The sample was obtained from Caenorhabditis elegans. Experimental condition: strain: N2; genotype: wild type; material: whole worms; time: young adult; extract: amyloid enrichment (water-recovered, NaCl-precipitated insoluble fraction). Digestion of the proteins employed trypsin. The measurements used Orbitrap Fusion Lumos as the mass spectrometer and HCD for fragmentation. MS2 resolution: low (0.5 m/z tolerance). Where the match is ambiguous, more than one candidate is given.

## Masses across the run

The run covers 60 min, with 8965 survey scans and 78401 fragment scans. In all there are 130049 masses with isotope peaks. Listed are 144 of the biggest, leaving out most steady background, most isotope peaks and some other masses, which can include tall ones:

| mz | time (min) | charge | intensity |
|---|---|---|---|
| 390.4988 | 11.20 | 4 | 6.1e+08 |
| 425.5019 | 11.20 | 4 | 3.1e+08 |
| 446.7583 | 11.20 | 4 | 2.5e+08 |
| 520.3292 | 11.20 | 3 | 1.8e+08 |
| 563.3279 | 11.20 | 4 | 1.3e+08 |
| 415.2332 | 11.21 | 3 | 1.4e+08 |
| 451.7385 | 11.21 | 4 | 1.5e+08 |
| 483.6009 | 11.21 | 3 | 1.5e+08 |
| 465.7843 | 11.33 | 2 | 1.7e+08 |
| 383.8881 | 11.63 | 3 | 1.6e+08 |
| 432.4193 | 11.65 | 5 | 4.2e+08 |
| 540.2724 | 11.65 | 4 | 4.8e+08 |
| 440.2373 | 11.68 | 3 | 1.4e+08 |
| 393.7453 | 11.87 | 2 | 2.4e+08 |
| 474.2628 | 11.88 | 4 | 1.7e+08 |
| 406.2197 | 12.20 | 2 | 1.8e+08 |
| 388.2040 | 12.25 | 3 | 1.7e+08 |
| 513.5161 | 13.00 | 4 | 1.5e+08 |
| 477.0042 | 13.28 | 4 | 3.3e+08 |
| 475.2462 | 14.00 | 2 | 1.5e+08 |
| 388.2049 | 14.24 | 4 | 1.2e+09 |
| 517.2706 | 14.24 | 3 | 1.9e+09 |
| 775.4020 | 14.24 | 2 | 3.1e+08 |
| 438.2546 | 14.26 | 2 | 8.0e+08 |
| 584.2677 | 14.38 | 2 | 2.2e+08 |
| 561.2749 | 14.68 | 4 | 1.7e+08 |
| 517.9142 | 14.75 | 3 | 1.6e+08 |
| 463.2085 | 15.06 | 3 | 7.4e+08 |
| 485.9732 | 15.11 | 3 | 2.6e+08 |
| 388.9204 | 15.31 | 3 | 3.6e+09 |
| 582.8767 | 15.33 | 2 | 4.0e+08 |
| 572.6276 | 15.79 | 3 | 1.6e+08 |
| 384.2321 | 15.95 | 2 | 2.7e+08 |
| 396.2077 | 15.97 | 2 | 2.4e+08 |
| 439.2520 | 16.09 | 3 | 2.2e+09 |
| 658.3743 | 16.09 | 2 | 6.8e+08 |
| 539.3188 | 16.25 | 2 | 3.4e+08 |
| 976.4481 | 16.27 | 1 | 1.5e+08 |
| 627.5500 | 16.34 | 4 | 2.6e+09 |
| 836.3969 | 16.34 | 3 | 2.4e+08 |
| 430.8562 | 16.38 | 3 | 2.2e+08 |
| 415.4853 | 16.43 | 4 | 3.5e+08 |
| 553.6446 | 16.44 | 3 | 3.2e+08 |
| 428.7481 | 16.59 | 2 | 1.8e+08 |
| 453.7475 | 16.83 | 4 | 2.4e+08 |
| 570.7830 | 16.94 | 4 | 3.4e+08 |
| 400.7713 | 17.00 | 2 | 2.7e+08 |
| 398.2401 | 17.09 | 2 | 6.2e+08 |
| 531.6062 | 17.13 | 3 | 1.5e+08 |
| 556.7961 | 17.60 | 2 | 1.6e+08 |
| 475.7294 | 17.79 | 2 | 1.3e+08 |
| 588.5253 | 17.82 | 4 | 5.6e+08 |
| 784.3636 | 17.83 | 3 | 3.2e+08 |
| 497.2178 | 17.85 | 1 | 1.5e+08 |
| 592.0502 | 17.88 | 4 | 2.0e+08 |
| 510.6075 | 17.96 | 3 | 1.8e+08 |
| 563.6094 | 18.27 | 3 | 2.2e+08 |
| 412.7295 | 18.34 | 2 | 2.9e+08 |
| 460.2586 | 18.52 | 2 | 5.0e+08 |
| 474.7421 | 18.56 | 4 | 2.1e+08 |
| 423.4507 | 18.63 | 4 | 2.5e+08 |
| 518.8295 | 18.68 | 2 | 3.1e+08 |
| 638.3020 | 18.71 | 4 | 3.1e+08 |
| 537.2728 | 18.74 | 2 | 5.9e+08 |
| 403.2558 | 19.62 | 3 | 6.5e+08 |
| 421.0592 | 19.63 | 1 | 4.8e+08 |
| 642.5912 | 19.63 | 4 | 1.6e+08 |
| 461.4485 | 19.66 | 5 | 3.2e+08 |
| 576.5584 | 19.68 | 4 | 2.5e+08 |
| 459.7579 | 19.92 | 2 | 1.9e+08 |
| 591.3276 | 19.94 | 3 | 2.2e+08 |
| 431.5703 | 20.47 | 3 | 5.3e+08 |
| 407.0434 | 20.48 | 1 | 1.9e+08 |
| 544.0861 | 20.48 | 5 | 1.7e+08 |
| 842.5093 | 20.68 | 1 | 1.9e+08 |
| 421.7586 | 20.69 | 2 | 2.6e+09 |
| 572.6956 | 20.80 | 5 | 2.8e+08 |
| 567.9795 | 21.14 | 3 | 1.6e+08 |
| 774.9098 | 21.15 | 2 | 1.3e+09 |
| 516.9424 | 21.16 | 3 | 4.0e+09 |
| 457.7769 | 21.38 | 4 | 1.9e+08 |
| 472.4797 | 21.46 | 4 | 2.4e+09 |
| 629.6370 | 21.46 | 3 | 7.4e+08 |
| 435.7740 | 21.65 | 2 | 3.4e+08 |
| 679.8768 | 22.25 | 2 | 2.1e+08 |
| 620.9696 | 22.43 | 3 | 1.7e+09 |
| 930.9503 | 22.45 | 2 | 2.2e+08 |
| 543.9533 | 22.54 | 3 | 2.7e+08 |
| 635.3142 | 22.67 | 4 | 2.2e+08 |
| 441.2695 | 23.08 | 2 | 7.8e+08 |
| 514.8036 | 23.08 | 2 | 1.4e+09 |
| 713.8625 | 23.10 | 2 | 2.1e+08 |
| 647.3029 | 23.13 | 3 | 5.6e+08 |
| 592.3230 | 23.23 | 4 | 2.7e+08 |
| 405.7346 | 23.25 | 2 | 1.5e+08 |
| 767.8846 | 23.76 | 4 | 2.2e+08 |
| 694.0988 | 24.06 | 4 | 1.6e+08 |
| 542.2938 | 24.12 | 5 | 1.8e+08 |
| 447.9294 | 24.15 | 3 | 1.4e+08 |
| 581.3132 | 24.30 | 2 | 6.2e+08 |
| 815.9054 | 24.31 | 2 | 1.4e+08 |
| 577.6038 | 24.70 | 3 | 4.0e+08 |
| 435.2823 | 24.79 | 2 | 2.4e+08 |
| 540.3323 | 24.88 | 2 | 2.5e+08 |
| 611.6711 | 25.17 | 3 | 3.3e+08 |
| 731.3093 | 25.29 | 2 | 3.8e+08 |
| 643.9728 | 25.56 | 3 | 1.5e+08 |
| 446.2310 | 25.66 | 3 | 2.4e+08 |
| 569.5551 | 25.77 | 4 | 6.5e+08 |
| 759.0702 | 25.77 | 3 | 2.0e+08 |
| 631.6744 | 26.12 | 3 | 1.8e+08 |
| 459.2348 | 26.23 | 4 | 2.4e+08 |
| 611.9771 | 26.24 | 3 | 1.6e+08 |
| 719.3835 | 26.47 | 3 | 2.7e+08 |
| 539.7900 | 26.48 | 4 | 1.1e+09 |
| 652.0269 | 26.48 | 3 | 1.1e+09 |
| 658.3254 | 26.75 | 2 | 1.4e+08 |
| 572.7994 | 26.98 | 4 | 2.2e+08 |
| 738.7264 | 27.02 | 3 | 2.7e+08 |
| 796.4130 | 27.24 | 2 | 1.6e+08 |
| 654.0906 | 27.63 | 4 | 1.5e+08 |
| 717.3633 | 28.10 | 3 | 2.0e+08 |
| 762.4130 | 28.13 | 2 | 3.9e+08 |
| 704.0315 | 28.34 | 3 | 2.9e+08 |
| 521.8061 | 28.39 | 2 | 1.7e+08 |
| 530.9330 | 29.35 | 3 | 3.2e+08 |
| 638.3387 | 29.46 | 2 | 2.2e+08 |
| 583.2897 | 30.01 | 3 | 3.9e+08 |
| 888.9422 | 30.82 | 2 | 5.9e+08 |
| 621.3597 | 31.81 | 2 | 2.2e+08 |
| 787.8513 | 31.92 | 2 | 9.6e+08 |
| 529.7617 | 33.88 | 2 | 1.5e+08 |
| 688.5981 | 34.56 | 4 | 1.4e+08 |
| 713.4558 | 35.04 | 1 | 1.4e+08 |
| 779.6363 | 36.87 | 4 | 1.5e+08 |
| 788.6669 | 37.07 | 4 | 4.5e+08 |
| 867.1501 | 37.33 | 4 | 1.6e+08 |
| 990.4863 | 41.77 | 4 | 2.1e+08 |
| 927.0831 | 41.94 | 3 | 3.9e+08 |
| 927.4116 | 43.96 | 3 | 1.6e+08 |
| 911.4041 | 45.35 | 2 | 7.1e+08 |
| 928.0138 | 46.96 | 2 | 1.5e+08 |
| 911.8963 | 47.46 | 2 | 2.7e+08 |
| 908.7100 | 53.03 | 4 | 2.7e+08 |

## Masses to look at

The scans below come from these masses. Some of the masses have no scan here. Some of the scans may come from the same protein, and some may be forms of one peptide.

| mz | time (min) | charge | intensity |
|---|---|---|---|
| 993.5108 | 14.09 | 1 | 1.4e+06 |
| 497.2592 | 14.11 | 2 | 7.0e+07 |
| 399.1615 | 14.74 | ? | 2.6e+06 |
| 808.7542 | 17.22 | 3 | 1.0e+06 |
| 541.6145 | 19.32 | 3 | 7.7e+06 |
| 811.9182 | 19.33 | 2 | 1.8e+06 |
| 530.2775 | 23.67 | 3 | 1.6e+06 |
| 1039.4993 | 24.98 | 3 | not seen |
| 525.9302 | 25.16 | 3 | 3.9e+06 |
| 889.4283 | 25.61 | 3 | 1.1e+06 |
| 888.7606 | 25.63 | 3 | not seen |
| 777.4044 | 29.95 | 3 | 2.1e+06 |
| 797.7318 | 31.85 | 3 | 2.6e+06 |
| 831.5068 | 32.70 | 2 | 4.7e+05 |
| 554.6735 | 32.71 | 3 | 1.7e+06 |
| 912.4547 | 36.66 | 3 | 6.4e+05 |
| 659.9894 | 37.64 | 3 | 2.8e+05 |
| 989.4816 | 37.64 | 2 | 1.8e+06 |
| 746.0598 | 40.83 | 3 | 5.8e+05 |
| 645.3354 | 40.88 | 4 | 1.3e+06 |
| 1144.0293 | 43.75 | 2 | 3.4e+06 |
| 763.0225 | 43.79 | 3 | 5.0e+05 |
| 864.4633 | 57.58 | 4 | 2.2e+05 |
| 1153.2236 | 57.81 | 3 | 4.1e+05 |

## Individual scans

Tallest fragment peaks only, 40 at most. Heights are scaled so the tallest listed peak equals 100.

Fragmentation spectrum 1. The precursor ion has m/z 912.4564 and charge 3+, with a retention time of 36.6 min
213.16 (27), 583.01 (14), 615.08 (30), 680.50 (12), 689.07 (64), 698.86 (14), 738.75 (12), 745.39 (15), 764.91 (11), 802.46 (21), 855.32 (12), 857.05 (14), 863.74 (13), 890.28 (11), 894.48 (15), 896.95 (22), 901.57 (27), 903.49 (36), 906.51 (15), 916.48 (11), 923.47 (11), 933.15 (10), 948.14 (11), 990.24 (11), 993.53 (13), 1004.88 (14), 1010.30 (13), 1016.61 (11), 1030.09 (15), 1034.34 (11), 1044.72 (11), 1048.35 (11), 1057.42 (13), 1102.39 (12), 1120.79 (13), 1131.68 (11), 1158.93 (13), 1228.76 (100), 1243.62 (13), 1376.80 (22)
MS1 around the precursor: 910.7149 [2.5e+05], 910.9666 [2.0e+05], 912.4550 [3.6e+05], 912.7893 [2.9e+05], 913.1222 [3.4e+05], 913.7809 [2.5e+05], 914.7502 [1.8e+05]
Suggested sequence: LVILHEEANDGNAMPDLTGPVGMVSR (highly likely, 90%)
Protein: Vinculin (deb-1, P19826)
Fragment assignments: 745.39 -> y7, 802.46 -> y8, 903.49 -> y9, 1016.61 -> y10, 1131.68 -> y11, 1228.76 -> y12, 615.08 -> y12^2, 680.50 -> y13^2, 213.16 -> b2, 1376.80 -> b13, 689.07 -> b13^2, 1044.72 -> b20^2, 906.51 -> parent-H2O^3

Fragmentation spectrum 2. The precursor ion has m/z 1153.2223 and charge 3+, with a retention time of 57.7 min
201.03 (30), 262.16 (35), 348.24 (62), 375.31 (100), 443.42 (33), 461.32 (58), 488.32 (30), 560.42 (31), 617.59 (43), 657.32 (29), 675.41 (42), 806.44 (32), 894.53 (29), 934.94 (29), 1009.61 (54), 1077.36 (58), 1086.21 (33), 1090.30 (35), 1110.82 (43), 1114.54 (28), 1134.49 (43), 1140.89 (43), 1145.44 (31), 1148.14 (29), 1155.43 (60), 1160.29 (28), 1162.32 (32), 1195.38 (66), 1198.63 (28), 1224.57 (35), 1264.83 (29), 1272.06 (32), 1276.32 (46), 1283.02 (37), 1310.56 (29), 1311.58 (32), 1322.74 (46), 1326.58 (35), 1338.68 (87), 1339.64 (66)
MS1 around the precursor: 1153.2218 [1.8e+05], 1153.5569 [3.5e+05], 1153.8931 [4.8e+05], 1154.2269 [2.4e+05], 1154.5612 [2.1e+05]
Suggested sequence: SLFLVDMPQQYGNLDAIDVNNTDNYEILSR (almost certain, 99%)
Protein: MICOS complex subunit MIC60-1 (immt-1, Q22505)
Fragment assignments: 262.16 -> y2, 375.31 -> y3, 488.32 -> y4, 617.59 -> y5, 894.53 -> y7, 1009.61 -> y8, 1224.57 -> y10, 1338.68 -> y11, 1326.58 -> y23^2, 201.03 -> b2, 348.24 -> b3, 461.32 -> b4, 560.42 -> b5, 675.41 -> b6, 806.44 -> b7, 1322.74 -> b11, 1283.02 -> b23^2, 657.32 -> b6-H2O

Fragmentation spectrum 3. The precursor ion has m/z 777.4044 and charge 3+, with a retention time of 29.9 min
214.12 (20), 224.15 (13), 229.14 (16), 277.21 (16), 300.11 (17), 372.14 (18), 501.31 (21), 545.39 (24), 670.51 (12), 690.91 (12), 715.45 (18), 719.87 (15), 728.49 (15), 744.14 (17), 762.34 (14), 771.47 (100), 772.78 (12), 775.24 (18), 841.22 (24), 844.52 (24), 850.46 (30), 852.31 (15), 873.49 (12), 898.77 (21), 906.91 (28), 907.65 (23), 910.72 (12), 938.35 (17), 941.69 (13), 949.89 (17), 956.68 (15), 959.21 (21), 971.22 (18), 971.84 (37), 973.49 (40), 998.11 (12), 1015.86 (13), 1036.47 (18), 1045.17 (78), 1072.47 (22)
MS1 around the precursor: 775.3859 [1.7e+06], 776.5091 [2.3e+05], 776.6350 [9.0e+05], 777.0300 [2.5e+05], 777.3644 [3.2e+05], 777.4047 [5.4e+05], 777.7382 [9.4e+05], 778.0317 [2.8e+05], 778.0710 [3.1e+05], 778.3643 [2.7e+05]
Suggested sequence: QLFEIEQNQKVEEAVLQER (almost certain, 99%)
Protein: MICOS complex subunit MIC60-1 (immt-1, Q22505)
Fragment assignments: 545.39 -> y4, 715.45 -> y6, 844.52 -> y7, 973.49 -> y8, 1072.47 -> y9, 850.46 -> y14^2, 906.91 -> y15^2, 971.84 -> y16^2, 1045.17 -> y17^2, 744.14 -> b12^2, 949.89 -> b16^2, 224.15 -> b2-H2O, 501.31 -> b4-NH3, 670.51 -> b11-H2O^2, 214.12 -> a2, 771.47 -> parent-H2O^3

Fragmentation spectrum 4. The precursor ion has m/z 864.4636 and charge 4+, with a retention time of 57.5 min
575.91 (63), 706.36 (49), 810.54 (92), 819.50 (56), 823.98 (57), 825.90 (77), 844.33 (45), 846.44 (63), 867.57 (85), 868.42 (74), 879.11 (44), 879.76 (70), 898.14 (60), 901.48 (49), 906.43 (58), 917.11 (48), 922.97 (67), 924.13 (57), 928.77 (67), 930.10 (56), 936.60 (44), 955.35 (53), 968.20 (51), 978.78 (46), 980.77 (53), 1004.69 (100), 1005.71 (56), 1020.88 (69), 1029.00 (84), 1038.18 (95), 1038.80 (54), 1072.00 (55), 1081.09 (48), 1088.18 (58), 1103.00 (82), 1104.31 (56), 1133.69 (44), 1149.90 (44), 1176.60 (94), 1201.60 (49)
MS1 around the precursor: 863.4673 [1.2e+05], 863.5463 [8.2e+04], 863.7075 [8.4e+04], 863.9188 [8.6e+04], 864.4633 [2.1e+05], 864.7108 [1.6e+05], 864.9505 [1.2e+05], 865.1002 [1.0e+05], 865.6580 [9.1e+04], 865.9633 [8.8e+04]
Suggested sequence: RLPLNESLNLLKEVNPEDEFVNAIIDSFPK with an M+1 precursor (highly likely, 90%)
Protein: MICOS complex subunit MIC60-1 (immt-1, Q22505)
Fragment assignments: 706.36 -> y6, 819.50 -> y7, 1004.69 -> y9, 810.54 -> b7, 575.91 -> b10^2, 867.57 -> b15^2, 980.77 -> b17^2, 1038.18 -> b18^2, 1103.00 -> b19^2, 1005.71 -> y9 M+1

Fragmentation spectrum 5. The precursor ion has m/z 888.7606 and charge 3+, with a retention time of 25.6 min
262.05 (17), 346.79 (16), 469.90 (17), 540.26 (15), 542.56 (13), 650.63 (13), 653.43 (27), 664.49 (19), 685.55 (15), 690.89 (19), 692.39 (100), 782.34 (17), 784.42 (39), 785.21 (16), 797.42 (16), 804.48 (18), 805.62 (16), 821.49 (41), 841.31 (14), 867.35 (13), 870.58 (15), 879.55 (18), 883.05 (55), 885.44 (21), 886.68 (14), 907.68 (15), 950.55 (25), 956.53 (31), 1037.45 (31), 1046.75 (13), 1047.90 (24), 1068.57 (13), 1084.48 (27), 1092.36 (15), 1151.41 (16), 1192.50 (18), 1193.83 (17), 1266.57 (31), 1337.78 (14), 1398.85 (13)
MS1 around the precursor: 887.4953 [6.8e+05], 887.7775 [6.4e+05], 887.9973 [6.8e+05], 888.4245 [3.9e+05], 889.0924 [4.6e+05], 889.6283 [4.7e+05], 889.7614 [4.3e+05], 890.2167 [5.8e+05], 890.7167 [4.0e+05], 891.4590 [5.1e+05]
Suggested sequence: LGNRVLMTAQNEADNSEEPSFVSR (almost certain, 99%)
Protein: Vinculin (deb-1, P19826)
Fragment assignments: 262.05 -> y2, 692.39 -> y6, 346.79 -> y6^2, 821.49 -> y7, 950.55 -> y8, 1037.45 -> y9, 1151.41 -> y10, 1266.57 -> y11, 540.26 -> b5, 653.43 -> b6, 784.42 -> b7, 885.44 -> b8, 956.53 -> b9, 1084.48 -> b10, 664.49 -> b12^2, 690.89 -> b13-H2O^2, 782.34 -> y14-NH3^2 or y14-H2O^2, 883.05 -> parent-H2O^3

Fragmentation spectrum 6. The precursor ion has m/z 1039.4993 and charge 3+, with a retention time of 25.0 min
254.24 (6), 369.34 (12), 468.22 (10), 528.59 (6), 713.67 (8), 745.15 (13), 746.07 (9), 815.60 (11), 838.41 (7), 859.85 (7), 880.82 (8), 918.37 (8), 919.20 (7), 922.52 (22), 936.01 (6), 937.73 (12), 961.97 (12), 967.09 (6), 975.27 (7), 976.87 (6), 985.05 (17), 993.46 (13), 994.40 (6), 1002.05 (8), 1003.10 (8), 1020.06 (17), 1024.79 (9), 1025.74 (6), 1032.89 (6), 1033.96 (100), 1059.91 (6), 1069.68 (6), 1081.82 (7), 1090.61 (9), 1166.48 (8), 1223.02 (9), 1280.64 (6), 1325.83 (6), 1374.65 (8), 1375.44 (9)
Suggested sequence: RPDVPFWTGQKEADHANQTGMTAFGTPR with an M+1 precursor (highly likely, 85%)
Protein: Calponin-like protein OV9M (clik-1, Q23050)
Fragment assignments: 937.73 -> y9, 1166.48 -> y11, 1280.64 -> y12, 745.15 -> y14^2, 1374.65 -> y25^2, 369.34 -> b3, 468.22 -> b4, 918.37 -> b16^2, 880.82 -> y8 or b7-H2O

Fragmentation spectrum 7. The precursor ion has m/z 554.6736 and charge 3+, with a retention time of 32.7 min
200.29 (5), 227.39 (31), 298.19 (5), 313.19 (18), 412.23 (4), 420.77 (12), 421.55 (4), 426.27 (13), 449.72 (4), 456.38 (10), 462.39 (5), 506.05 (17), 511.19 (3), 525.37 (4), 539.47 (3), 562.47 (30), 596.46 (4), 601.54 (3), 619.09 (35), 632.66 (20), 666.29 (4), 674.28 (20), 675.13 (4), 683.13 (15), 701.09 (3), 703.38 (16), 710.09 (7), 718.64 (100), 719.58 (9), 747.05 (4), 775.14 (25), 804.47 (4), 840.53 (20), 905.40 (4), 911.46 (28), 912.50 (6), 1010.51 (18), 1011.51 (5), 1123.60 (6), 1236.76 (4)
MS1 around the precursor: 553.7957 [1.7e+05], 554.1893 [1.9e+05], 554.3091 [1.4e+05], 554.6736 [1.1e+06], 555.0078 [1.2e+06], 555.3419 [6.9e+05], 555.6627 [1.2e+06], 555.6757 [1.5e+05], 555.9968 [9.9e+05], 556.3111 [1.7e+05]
Suggested sequence: LLAQLLVAHAAVSSIR (almost certain, 99%)
Protein: MICOS complex subunit MIC60-1 (immt-1, Q22505)
Fragment assignments: 462.39 -> y4, 632.66 -> y6, 703.38 -> y7, 840.53 -> y8, 420.77 -> y8^2, 911.46 -> y9, 456.38 -> y9^2, 1010.51 -> y10, 506.05 -> y10^2, 1123.60 -> y11, 562.47 -> y11^2, 1236.76 -> y12, 619.09 -> y12^2, 683.13 -> y13^2, 718.64 -> y14^2, 775.14 -> y15^2, 227.39 -> b2, 298.19 -> b3, 426.27 -> b4, 539.47 -> b5, 804.47 -> b8-H2O, 674.28 -> y13-H2O^2 or y13-NH3^2, 912.50 -> y9 M+1, 1011.51 -> y10 M+1

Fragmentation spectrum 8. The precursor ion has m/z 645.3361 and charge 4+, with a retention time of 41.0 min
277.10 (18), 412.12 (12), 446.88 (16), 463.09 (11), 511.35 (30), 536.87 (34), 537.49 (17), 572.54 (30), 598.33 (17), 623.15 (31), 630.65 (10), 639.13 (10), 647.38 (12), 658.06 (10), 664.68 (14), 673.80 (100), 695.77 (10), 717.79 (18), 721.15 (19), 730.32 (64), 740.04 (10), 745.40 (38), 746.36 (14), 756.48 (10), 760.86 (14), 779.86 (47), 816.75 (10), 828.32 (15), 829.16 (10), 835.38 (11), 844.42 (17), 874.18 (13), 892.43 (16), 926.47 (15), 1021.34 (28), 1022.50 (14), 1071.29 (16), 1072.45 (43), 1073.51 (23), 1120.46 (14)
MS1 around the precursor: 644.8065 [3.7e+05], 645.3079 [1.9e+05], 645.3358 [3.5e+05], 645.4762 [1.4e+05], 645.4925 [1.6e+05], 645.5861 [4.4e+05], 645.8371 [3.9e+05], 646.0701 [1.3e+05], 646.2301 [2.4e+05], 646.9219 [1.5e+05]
Suggested sequence: PQGEVSFFEVLTTAPFSHELSKK (almost certain, 99%)
Protein: Long chain fatty acid elongase 6 (elo-6, Q20303)
Fragment assignments: 828.32 -> y7, 1072.45 -> y9, 536.87 -> y9^2, 572.54 -> y10^2, 623.15 -> y11^2, 673.80 -> y12^2, 730.32 -> y13^2, 779.86 -> y14^2, 844.42 -> y15^2, 412.12 -> b4, 511.35 -> b5, 598.33 -> b6, 745.40 -> b7, 892.43 -> b8, 446.88 -> b8^2, 1021.34 -> b9, 1120.46 -> b10, 746.36 -> b7 M+1, 829.16 -> y7 M+1, 1022.50 -> b9 M+1, 1073.51 -> y9 M+1

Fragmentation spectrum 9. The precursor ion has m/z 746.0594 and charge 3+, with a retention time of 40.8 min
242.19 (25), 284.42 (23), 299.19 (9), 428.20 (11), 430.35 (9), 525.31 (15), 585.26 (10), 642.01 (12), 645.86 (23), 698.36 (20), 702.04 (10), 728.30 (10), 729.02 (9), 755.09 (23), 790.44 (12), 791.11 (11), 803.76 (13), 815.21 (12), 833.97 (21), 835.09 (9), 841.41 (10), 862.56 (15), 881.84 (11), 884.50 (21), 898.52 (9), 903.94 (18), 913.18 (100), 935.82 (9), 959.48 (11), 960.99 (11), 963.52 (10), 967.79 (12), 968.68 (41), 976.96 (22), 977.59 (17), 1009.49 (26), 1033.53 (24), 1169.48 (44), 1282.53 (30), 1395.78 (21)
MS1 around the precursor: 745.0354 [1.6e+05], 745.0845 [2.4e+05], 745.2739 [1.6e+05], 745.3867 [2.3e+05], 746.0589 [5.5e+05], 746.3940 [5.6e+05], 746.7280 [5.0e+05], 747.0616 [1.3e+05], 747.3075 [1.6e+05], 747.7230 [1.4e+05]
Suggested sequence: GILQGTSALLLC(+57.02)FDESEVRK (almost certain, 99%)
Protein: Vinculin (deb-1, P19826)
Fragment assignments: 862.56 -> y7, 1009.49 -> y8, 1169.48 -> y9, 585.26 -> y9^2, 1282.53 -> y10, 642.01 -> y10^2, 1395.78 -> y11, 698.36 -> y11^2, 755.09 -> y12^2, 790.44 -> y13^2, 833.97 -> y14^2, 884.50 -> y15^2, 913.18 -> y16^2, 976.96 -> y17^2, 1033.53 -> y18^2, 284.42 -> b3, 728.30 -> b8, 841.41 -> b9, 967.79 -> b18^2, 525.31 -> b11-H2O^2

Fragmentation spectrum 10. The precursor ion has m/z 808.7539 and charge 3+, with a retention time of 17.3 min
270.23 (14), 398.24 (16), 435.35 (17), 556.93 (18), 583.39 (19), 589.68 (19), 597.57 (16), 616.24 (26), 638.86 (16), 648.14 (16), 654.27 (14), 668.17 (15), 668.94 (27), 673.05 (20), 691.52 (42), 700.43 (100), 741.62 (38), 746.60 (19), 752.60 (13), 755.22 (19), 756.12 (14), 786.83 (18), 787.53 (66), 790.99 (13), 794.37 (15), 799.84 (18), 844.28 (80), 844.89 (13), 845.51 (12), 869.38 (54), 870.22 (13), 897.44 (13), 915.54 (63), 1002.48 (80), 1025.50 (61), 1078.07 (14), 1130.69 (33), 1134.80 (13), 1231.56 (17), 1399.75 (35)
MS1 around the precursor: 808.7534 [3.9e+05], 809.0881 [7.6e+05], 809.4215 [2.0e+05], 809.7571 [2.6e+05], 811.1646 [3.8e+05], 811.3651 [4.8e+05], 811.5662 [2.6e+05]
Suggested sequence: GVPKTQQSAQPATQSAGPTETLAR (highly likely, 90%)
Protein: Adenylate kinase (let-754, P34346)
Fragment assignments: 787.53 -> y7, 844.28 -> y8, 915.54 -> y9, 1002.48 -> y10, 1130.69 -> y11, 1231.56 -> y12, 616.24 -> y12^2, 1399.75 -> y14, 700.43 -> y14^2, 799.84 -> y16^2, 1134.80 -> y22^2, 897.44 -> b9, 1025.50 -> b10, 597.57 -> b12^2, 648.14 -> b13^2, 691.52 -> y14-H2O^2, 638.86 -> b13-H2O^2, 746.60 -> b15-H2O^2, 583.39 -> a6, 755.22 -> b15^2 or y15-H2O^2, 790.99 -> b16^2 or y16-H2O^2

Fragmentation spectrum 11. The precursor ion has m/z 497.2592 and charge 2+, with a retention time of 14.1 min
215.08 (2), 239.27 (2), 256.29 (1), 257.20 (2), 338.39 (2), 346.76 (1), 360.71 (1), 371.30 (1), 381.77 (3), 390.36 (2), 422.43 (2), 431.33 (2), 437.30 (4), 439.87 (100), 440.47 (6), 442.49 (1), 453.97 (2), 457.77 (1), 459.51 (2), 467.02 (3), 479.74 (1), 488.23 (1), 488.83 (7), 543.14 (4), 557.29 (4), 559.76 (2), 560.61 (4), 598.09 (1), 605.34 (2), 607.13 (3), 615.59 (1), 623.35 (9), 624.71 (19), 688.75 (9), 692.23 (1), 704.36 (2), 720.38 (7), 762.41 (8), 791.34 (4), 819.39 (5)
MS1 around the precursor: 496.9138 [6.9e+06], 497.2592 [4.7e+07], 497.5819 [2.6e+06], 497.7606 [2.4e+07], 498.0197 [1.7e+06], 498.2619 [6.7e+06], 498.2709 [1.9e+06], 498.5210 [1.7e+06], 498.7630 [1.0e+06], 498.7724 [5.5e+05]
Suggested sequence: DVRGEYVR (almost certain, 99%)
Protein: Calponin-like protein OV9M (clik-1, Q23050)
Fragment assignments: 437.30 -> y3, 623.35 -> y5, 439.87 -> y7^2, 557.29 -> b5, 720.38 -> b6, 819.39 -> b7, 762.41 -> y6-NH3, 791.34 -> a7

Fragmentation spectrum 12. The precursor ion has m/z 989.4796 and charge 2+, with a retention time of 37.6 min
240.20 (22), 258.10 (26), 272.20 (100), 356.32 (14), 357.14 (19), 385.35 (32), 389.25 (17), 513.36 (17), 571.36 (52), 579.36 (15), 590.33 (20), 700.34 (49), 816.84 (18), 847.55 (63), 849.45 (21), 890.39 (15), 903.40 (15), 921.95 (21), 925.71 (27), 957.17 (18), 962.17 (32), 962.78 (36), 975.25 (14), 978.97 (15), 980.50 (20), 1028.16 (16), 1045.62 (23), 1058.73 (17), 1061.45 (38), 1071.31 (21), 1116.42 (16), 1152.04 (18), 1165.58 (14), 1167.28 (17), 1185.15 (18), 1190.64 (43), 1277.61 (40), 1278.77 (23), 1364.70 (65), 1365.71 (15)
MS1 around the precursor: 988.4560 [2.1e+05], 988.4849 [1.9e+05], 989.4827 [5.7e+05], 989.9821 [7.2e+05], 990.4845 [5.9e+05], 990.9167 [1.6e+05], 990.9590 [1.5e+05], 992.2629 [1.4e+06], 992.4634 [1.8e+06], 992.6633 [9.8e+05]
Suggested sequence: VVEQGTSSEVDFEWIPR (almost certain, 99%)
Protein: Translocon-associated protein subunit alpha (trap-1, Q95XT5)
Fragment assignments: 272.20 -> y2, 385.35 -> y3, 571.36 -> y4, 700.34 -> y5, 847.55 -> y6, 962.78 -> y7, 1061.45 -> y8, 1190.64 -> y9, 1277.61 -> y10, 1364.70 -> y11, 890.39 -> y15^2, 513.36 -> b5, 980.50 -> parent-H2O^2, 1365.71 -> y11 M+1

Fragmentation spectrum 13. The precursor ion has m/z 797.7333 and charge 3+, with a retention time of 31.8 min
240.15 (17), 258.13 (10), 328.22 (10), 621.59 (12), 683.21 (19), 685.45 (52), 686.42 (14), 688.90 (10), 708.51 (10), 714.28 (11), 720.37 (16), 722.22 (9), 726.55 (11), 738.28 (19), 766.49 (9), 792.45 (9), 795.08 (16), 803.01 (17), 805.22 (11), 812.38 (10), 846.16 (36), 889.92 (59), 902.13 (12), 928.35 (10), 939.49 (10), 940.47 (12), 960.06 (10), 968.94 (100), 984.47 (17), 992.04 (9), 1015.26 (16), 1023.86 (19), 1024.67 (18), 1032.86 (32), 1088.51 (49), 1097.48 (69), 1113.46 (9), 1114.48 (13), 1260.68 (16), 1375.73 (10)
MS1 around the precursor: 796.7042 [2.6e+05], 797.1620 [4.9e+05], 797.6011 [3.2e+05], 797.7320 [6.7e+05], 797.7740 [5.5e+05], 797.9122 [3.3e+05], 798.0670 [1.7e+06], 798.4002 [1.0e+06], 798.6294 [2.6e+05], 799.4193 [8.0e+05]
Relative to scan 12, the neutral mass is about 413.23 Da heavier. Moved by the same mass, divided by the ion's charge: that scan's y2 to 685.45 (y6 here), y4 to 984.47 (y8 here), y6 to 1260.68 (y10 here), y7 to 1375.73 (y11 here), y15^2 to 1097.48 (y19^2 here).
Suggested sequence: VVEQGTSSEVDFEWIPRDAVK (almost certain, 99%)
Protein: Translocon-associated protein subunit alpha (trap-1, Q95XT5)
Fragment assignments: 685.45 -> y6, 984.47 -> y8, 1260.68 -> y10, 1375.73 -> y11, 738.28 -> y12^2, 846.16 -> y14^2, 889.92 -> y15^2, 968.94 -> y17^2, 1032.86 -> y18^2, 1097.48 -> y19^2, 328.22 -> b3, 1088.51 -> y19-H2O^2 or y19-NH3^2, 1113.46 -> y9 or b11-H2O, 686.42 -> y6 M+1

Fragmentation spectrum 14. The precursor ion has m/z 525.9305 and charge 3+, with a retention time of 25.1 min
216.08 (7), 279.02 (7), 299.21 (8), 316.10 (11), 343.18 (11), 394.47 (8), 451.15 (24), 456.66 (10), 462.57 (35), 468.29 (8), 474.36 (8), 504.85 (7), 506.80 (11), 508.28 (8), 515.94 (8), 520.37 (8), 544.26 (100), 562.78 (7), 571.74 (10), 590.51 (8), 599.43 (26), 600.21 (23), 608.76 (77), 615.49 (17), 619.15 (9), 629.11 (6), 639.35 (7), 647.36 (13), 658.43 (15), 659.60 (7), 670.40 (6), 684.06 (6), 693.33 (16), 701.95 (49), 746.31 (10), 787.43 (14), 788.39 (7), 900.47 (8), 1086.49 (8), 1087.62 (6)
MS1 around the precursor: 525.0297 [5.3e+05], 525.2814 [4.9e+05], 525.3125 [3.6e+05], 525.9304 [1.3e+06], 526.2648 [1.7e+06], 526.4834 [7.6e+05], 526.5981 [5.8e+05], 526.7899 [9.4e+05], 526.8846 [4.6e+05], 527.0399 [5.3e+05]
Suggested sequence: SSWEGELENQLKR (almost certain, 99%)
Protein: MICOS complex subunit MIC60-1 (immt-1, Q22505)
Fragment assignments: 544.26 -> y4, 658.43 -> y5, 787.43 -> y6, 394.47 -> y6^2, 900.47 -> y7, 1086.49 -> y9, 608.76 -> y10^2, 468.29 -> y11^3, 599.43 -> y10-H2O^2, 343.18 -> b3-H2O, 571.74 -> b10-H2O^2, 659.60 -> y5 M+1, 788.39 -> y6 M+1, 1087.62 -> y9 M+1

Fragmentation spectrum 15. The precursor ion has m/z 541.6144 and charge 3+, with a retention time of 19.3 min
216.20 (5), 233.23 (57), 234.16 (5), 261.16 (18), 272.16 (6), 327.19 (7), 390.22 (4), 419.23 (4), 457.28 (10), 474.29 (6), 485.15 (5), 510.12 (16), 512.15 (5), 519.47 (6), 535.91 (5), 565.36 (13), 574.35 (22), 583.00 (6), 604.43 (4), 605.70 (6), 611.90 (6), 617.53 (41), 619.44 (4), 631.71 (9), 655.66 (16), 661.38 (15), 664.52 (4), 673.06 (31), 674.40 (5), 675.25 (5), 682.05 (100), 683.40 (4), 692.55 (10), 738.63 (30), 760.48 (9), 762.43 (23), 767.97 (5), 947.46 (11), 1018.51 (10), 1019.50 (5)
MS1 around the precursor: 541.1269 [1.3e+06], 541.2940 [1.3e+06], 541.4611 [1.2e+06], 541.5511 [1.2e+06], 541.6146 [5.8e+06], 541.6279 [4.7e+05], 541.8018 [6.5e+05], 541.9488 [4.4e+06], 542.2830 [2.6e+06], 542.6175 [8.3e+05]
Suggested sequence: FLESQAGKTGFGQPR (almost certain, 99%)
Protein: Calponin-like protein OV9M (clik-1, Q23050)
Fragment assignments: 272.16 -> y2, 457.28 -> y4, 604.43 -> y5, 661.38 -> y6, 762.43 -> y7, 947.46 -> y9, 474.29 -> y9^2, 1018.51 -> y10, 617.53 -> y12^2, 682.05 -> y13^2, 738.63 -> y14^2, 261.16 -> b2, 390.22 -> b3, 673.06 -> y13-H2O^2, 233.23 -> a2, 510.12 -> y10^2 or b10^2

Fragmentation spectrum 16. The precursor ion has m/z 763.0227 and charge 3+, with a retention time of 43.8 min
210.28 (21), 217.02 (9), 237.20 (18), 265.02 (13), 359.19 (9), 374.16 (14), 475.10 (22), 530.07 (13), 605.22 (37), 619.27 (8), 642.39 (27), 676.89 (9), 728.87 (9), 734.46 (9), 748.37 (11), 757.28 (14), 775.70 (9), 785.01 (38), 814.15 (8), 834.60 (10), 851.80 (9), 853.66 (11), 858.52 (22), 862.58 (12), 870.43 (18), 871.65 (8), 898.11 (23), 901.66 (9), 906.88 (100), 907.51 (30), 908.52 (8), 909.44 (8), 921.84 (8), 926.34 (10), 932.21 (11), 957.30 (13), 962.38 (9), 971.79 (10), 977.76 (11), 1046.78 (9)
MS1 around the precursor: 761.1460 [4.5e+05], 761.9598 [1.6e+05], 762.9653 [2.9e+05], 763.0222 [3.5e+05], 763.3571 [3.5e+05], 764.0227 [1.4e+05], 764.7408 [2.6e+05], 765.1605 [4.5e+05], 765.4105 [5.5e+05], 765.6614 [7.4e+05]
Suggested sequence: (-17.03)-QVYTPFTDDTHEDLPADIAR (almost certain, 99%)
Protein: Calponin-like protein OV9M (clik-1, Q23050)
Fragment assignments: 359.19 -> y3, 642.39 -> y6, 870.43 -> y8, 619.27 -> y11^2, 676.89 -> y12^2, 734.46 -> y13^2, 785.01 -> y14^2, 858.52 -> y15^2, 906.88 -> y16^2, 605.22 -> y16^3, 957.30 -> y17^2, 374.16 -> b3, 475.10 -> b4, 757.28 -> parent-H2O^3

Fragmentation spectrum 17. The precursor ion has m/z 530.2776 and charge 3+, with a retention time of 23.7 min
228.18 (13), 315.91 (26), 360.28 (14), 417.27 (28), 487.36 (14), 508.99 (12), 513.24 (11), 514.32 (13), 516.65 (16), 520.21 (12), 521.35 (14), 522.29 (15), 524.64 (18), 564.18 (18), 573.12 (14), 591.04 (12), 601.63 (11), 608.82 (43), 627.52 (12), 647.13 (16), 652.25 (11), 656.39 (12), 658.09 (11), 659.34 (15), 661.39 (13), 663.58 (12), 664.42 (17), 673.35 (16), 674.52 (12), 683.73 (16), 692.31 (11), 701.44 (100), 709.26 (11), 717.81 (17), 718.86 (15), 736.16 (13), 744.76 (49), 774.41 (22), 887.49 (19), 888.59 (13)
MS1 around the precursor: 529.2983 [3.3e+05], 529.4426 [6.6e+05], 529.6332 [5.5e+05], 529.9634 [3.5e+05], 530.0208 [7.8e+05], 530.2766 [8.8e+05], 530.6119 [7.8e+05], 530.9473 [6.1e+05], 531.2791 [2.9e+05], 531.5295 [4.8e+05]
Suggested sequence: TSGQAEKLDEILER (almost certain, 99%)
Protein: Adenylate kinase (let-754, P34346)
Fragment assignments: 417.27 -> y3, 659.34 -> y5, 774.41 -> y6, 887.49 -> y7, 573.12 -> y9^2, 608.82 -> y10^2, 744.76 -> y13^2, 228.18 -> b3-H2O, 521.35 -> b10-H2O^2, 524.64 -> parent-H2O^3, 888.59 -> y7 M+1

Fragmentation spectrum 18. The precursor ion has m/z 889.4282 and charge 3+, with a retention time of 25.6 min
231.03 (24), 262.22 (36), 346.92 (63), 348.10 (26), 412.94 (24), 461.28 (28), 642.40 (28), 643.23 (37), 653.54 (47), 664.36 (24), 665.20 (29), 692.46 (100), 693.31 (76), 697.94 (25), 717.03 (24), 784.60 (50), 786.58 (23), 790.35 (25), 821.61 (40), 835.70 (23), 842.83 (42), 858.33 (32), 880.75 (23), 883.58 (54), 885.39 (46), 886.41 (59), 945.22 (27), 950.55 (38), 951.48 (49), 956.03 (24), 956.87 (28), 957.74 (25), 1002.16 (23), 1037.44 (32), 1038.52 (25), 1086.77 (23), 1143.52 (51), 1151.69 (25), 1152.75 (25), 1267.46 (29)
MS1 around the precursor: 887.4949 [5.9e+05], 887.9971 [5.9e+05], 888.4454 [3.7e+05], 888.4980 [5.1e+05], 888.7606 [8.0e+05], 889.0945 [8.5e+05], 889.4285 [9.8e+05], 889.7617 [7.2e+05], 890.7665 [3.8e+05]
Suggested sequence: LGNRVLMTAQNEADNSEEPSFVSR with an M+2 precursor (highly likely, 90%) or LGNRVLMTAQNEADN(+0.98)SEEPSFVSR with an M+1 precursor (less likely, 5%)
Protein: Vinculin (deb-1, P19826)
Fragment assignments (first sequence): 262.22 -> y2, 692.46 -> y6, 346.92 -> y6^2, 821.61 -> y7, 950.55 -> y8, 1037.44 -> y9, 1151.69 -> y10, 653.54 -> b6, 784.60 -> b7, 664.36 -> b12^2, 858.33 -> b16^2, 1038.52 -> y9 M+1

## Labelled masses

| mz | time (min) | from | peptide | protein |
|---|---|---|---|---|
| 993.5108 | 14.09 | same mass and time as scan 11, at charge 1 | DVRGEYVR | clik-1 |
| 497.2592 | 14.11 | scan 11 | DVRGEYVR | clik-1 |
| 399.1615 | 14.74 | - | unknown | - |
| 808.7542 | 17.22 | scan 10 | GVPKTQQSAQPATQSAGPTETLAR | let-754 |
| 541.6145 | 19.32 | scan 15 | FLESQAGKTGFGQPR | clik-1 |
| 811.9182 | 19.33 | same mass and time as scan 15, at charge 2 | FLESQAGKTGFGQPR | clik-1 |
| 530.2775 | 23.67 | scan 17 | TSGQAEKLDEILER | let-754 |
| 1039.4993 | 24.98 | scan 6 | RPDVPFWTGQKEADHANQTGMTAFGTPR with an M+1 precursor | clik-1 |
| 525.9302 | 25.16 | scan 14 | SSWEGELENQLKR | immt-1 |
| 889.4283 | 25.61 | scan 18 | LGNRVLMTAQNEADNSEEPSFVSR with an M+2 precursor | deb-1 |
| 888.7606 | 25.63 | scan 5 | LGNRVLMTAQNEADNSEEPSFVSR | deb-1 |
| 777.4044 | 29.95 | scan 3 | QLFEIEQNQKVEEAVLQER | immt-1 |
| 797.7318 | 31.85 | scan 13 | VVEQGTSSEVDFEWIPRDAVK | trap-1 |
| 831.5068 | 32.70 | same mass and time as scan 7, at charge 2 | LLAQLLVAHAAVSSIR | immt-1 |
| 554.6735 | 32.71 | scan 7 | LLAQLLVAHAAVSSIR | immt-1 |
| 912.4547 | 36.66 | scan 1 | LVILHEEANDGNAMPDLTGPVGMVSR | deb-1 |
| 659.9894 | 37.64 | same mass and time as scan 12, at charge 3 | VVEQGTSSEVDFEWIPR | trap-1 |
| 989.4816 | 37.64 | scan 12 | VVEQGTSSEVDFEWIPR | trap-1 |
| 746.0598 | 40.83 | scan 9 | GILQGTSALLLC(+57.02)FDESEVRK | deb-1 |
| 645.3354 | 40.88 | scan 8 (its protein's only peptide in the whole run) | PQGEVSFFEVLTTAPFSHELSKK | elo-6 (rests on one peptide) |
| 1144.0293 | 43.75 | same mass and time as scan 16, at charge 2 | (-17.03)-QVYTPFTDDTHEDLPADIAR | clik-1 |
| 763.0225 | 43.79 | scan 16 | (-17.03)-QVYTPFTDDTHEDLPADIAR | clik-1 |
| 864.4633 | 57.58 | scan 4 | RLPLNESLNLLKEVNPEDEFVNAIIDSFPK with an M+1 precursor | immt-1 |
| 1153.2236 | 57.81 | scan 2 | SLFLVDMPQQYGNLDAIDVNNTDNYEILSR | immt-1 |

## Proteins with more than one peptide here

- Scans 1, 5, 9 and 18: 3 peptides of Vinculin (deb-1, P19826). These scans cover residues 103-128, 193-212 and 733-756 of its 1090 residues.
- Scans 2, 3, 4, 7 and 14: 5 peptides of MICOS complex subunit MIC60-1 (immt-1, Q22505). These scans cover residues 403-415, 433-451, 513-542, 589-618 and 661-676 of its 679 residues.
- Scans 6, 11, 15 and 16: 4 peptides of Calponin-like protein OV9M (clik-1, Q23050). These scans cover residues 333-403 of its 406 residues.
- Scans 10 and 17: 2 peptides of Adenylate kinase (let-754, P34346). These scans cover residues 2-25 and 115-128 of its 251 residues.
- Scans 12 and 13: 2 peptides of Translocon-associated protein subunit alpha (trap-1, Q95XT5). These scans cover residues 215-235 of its 257 residues.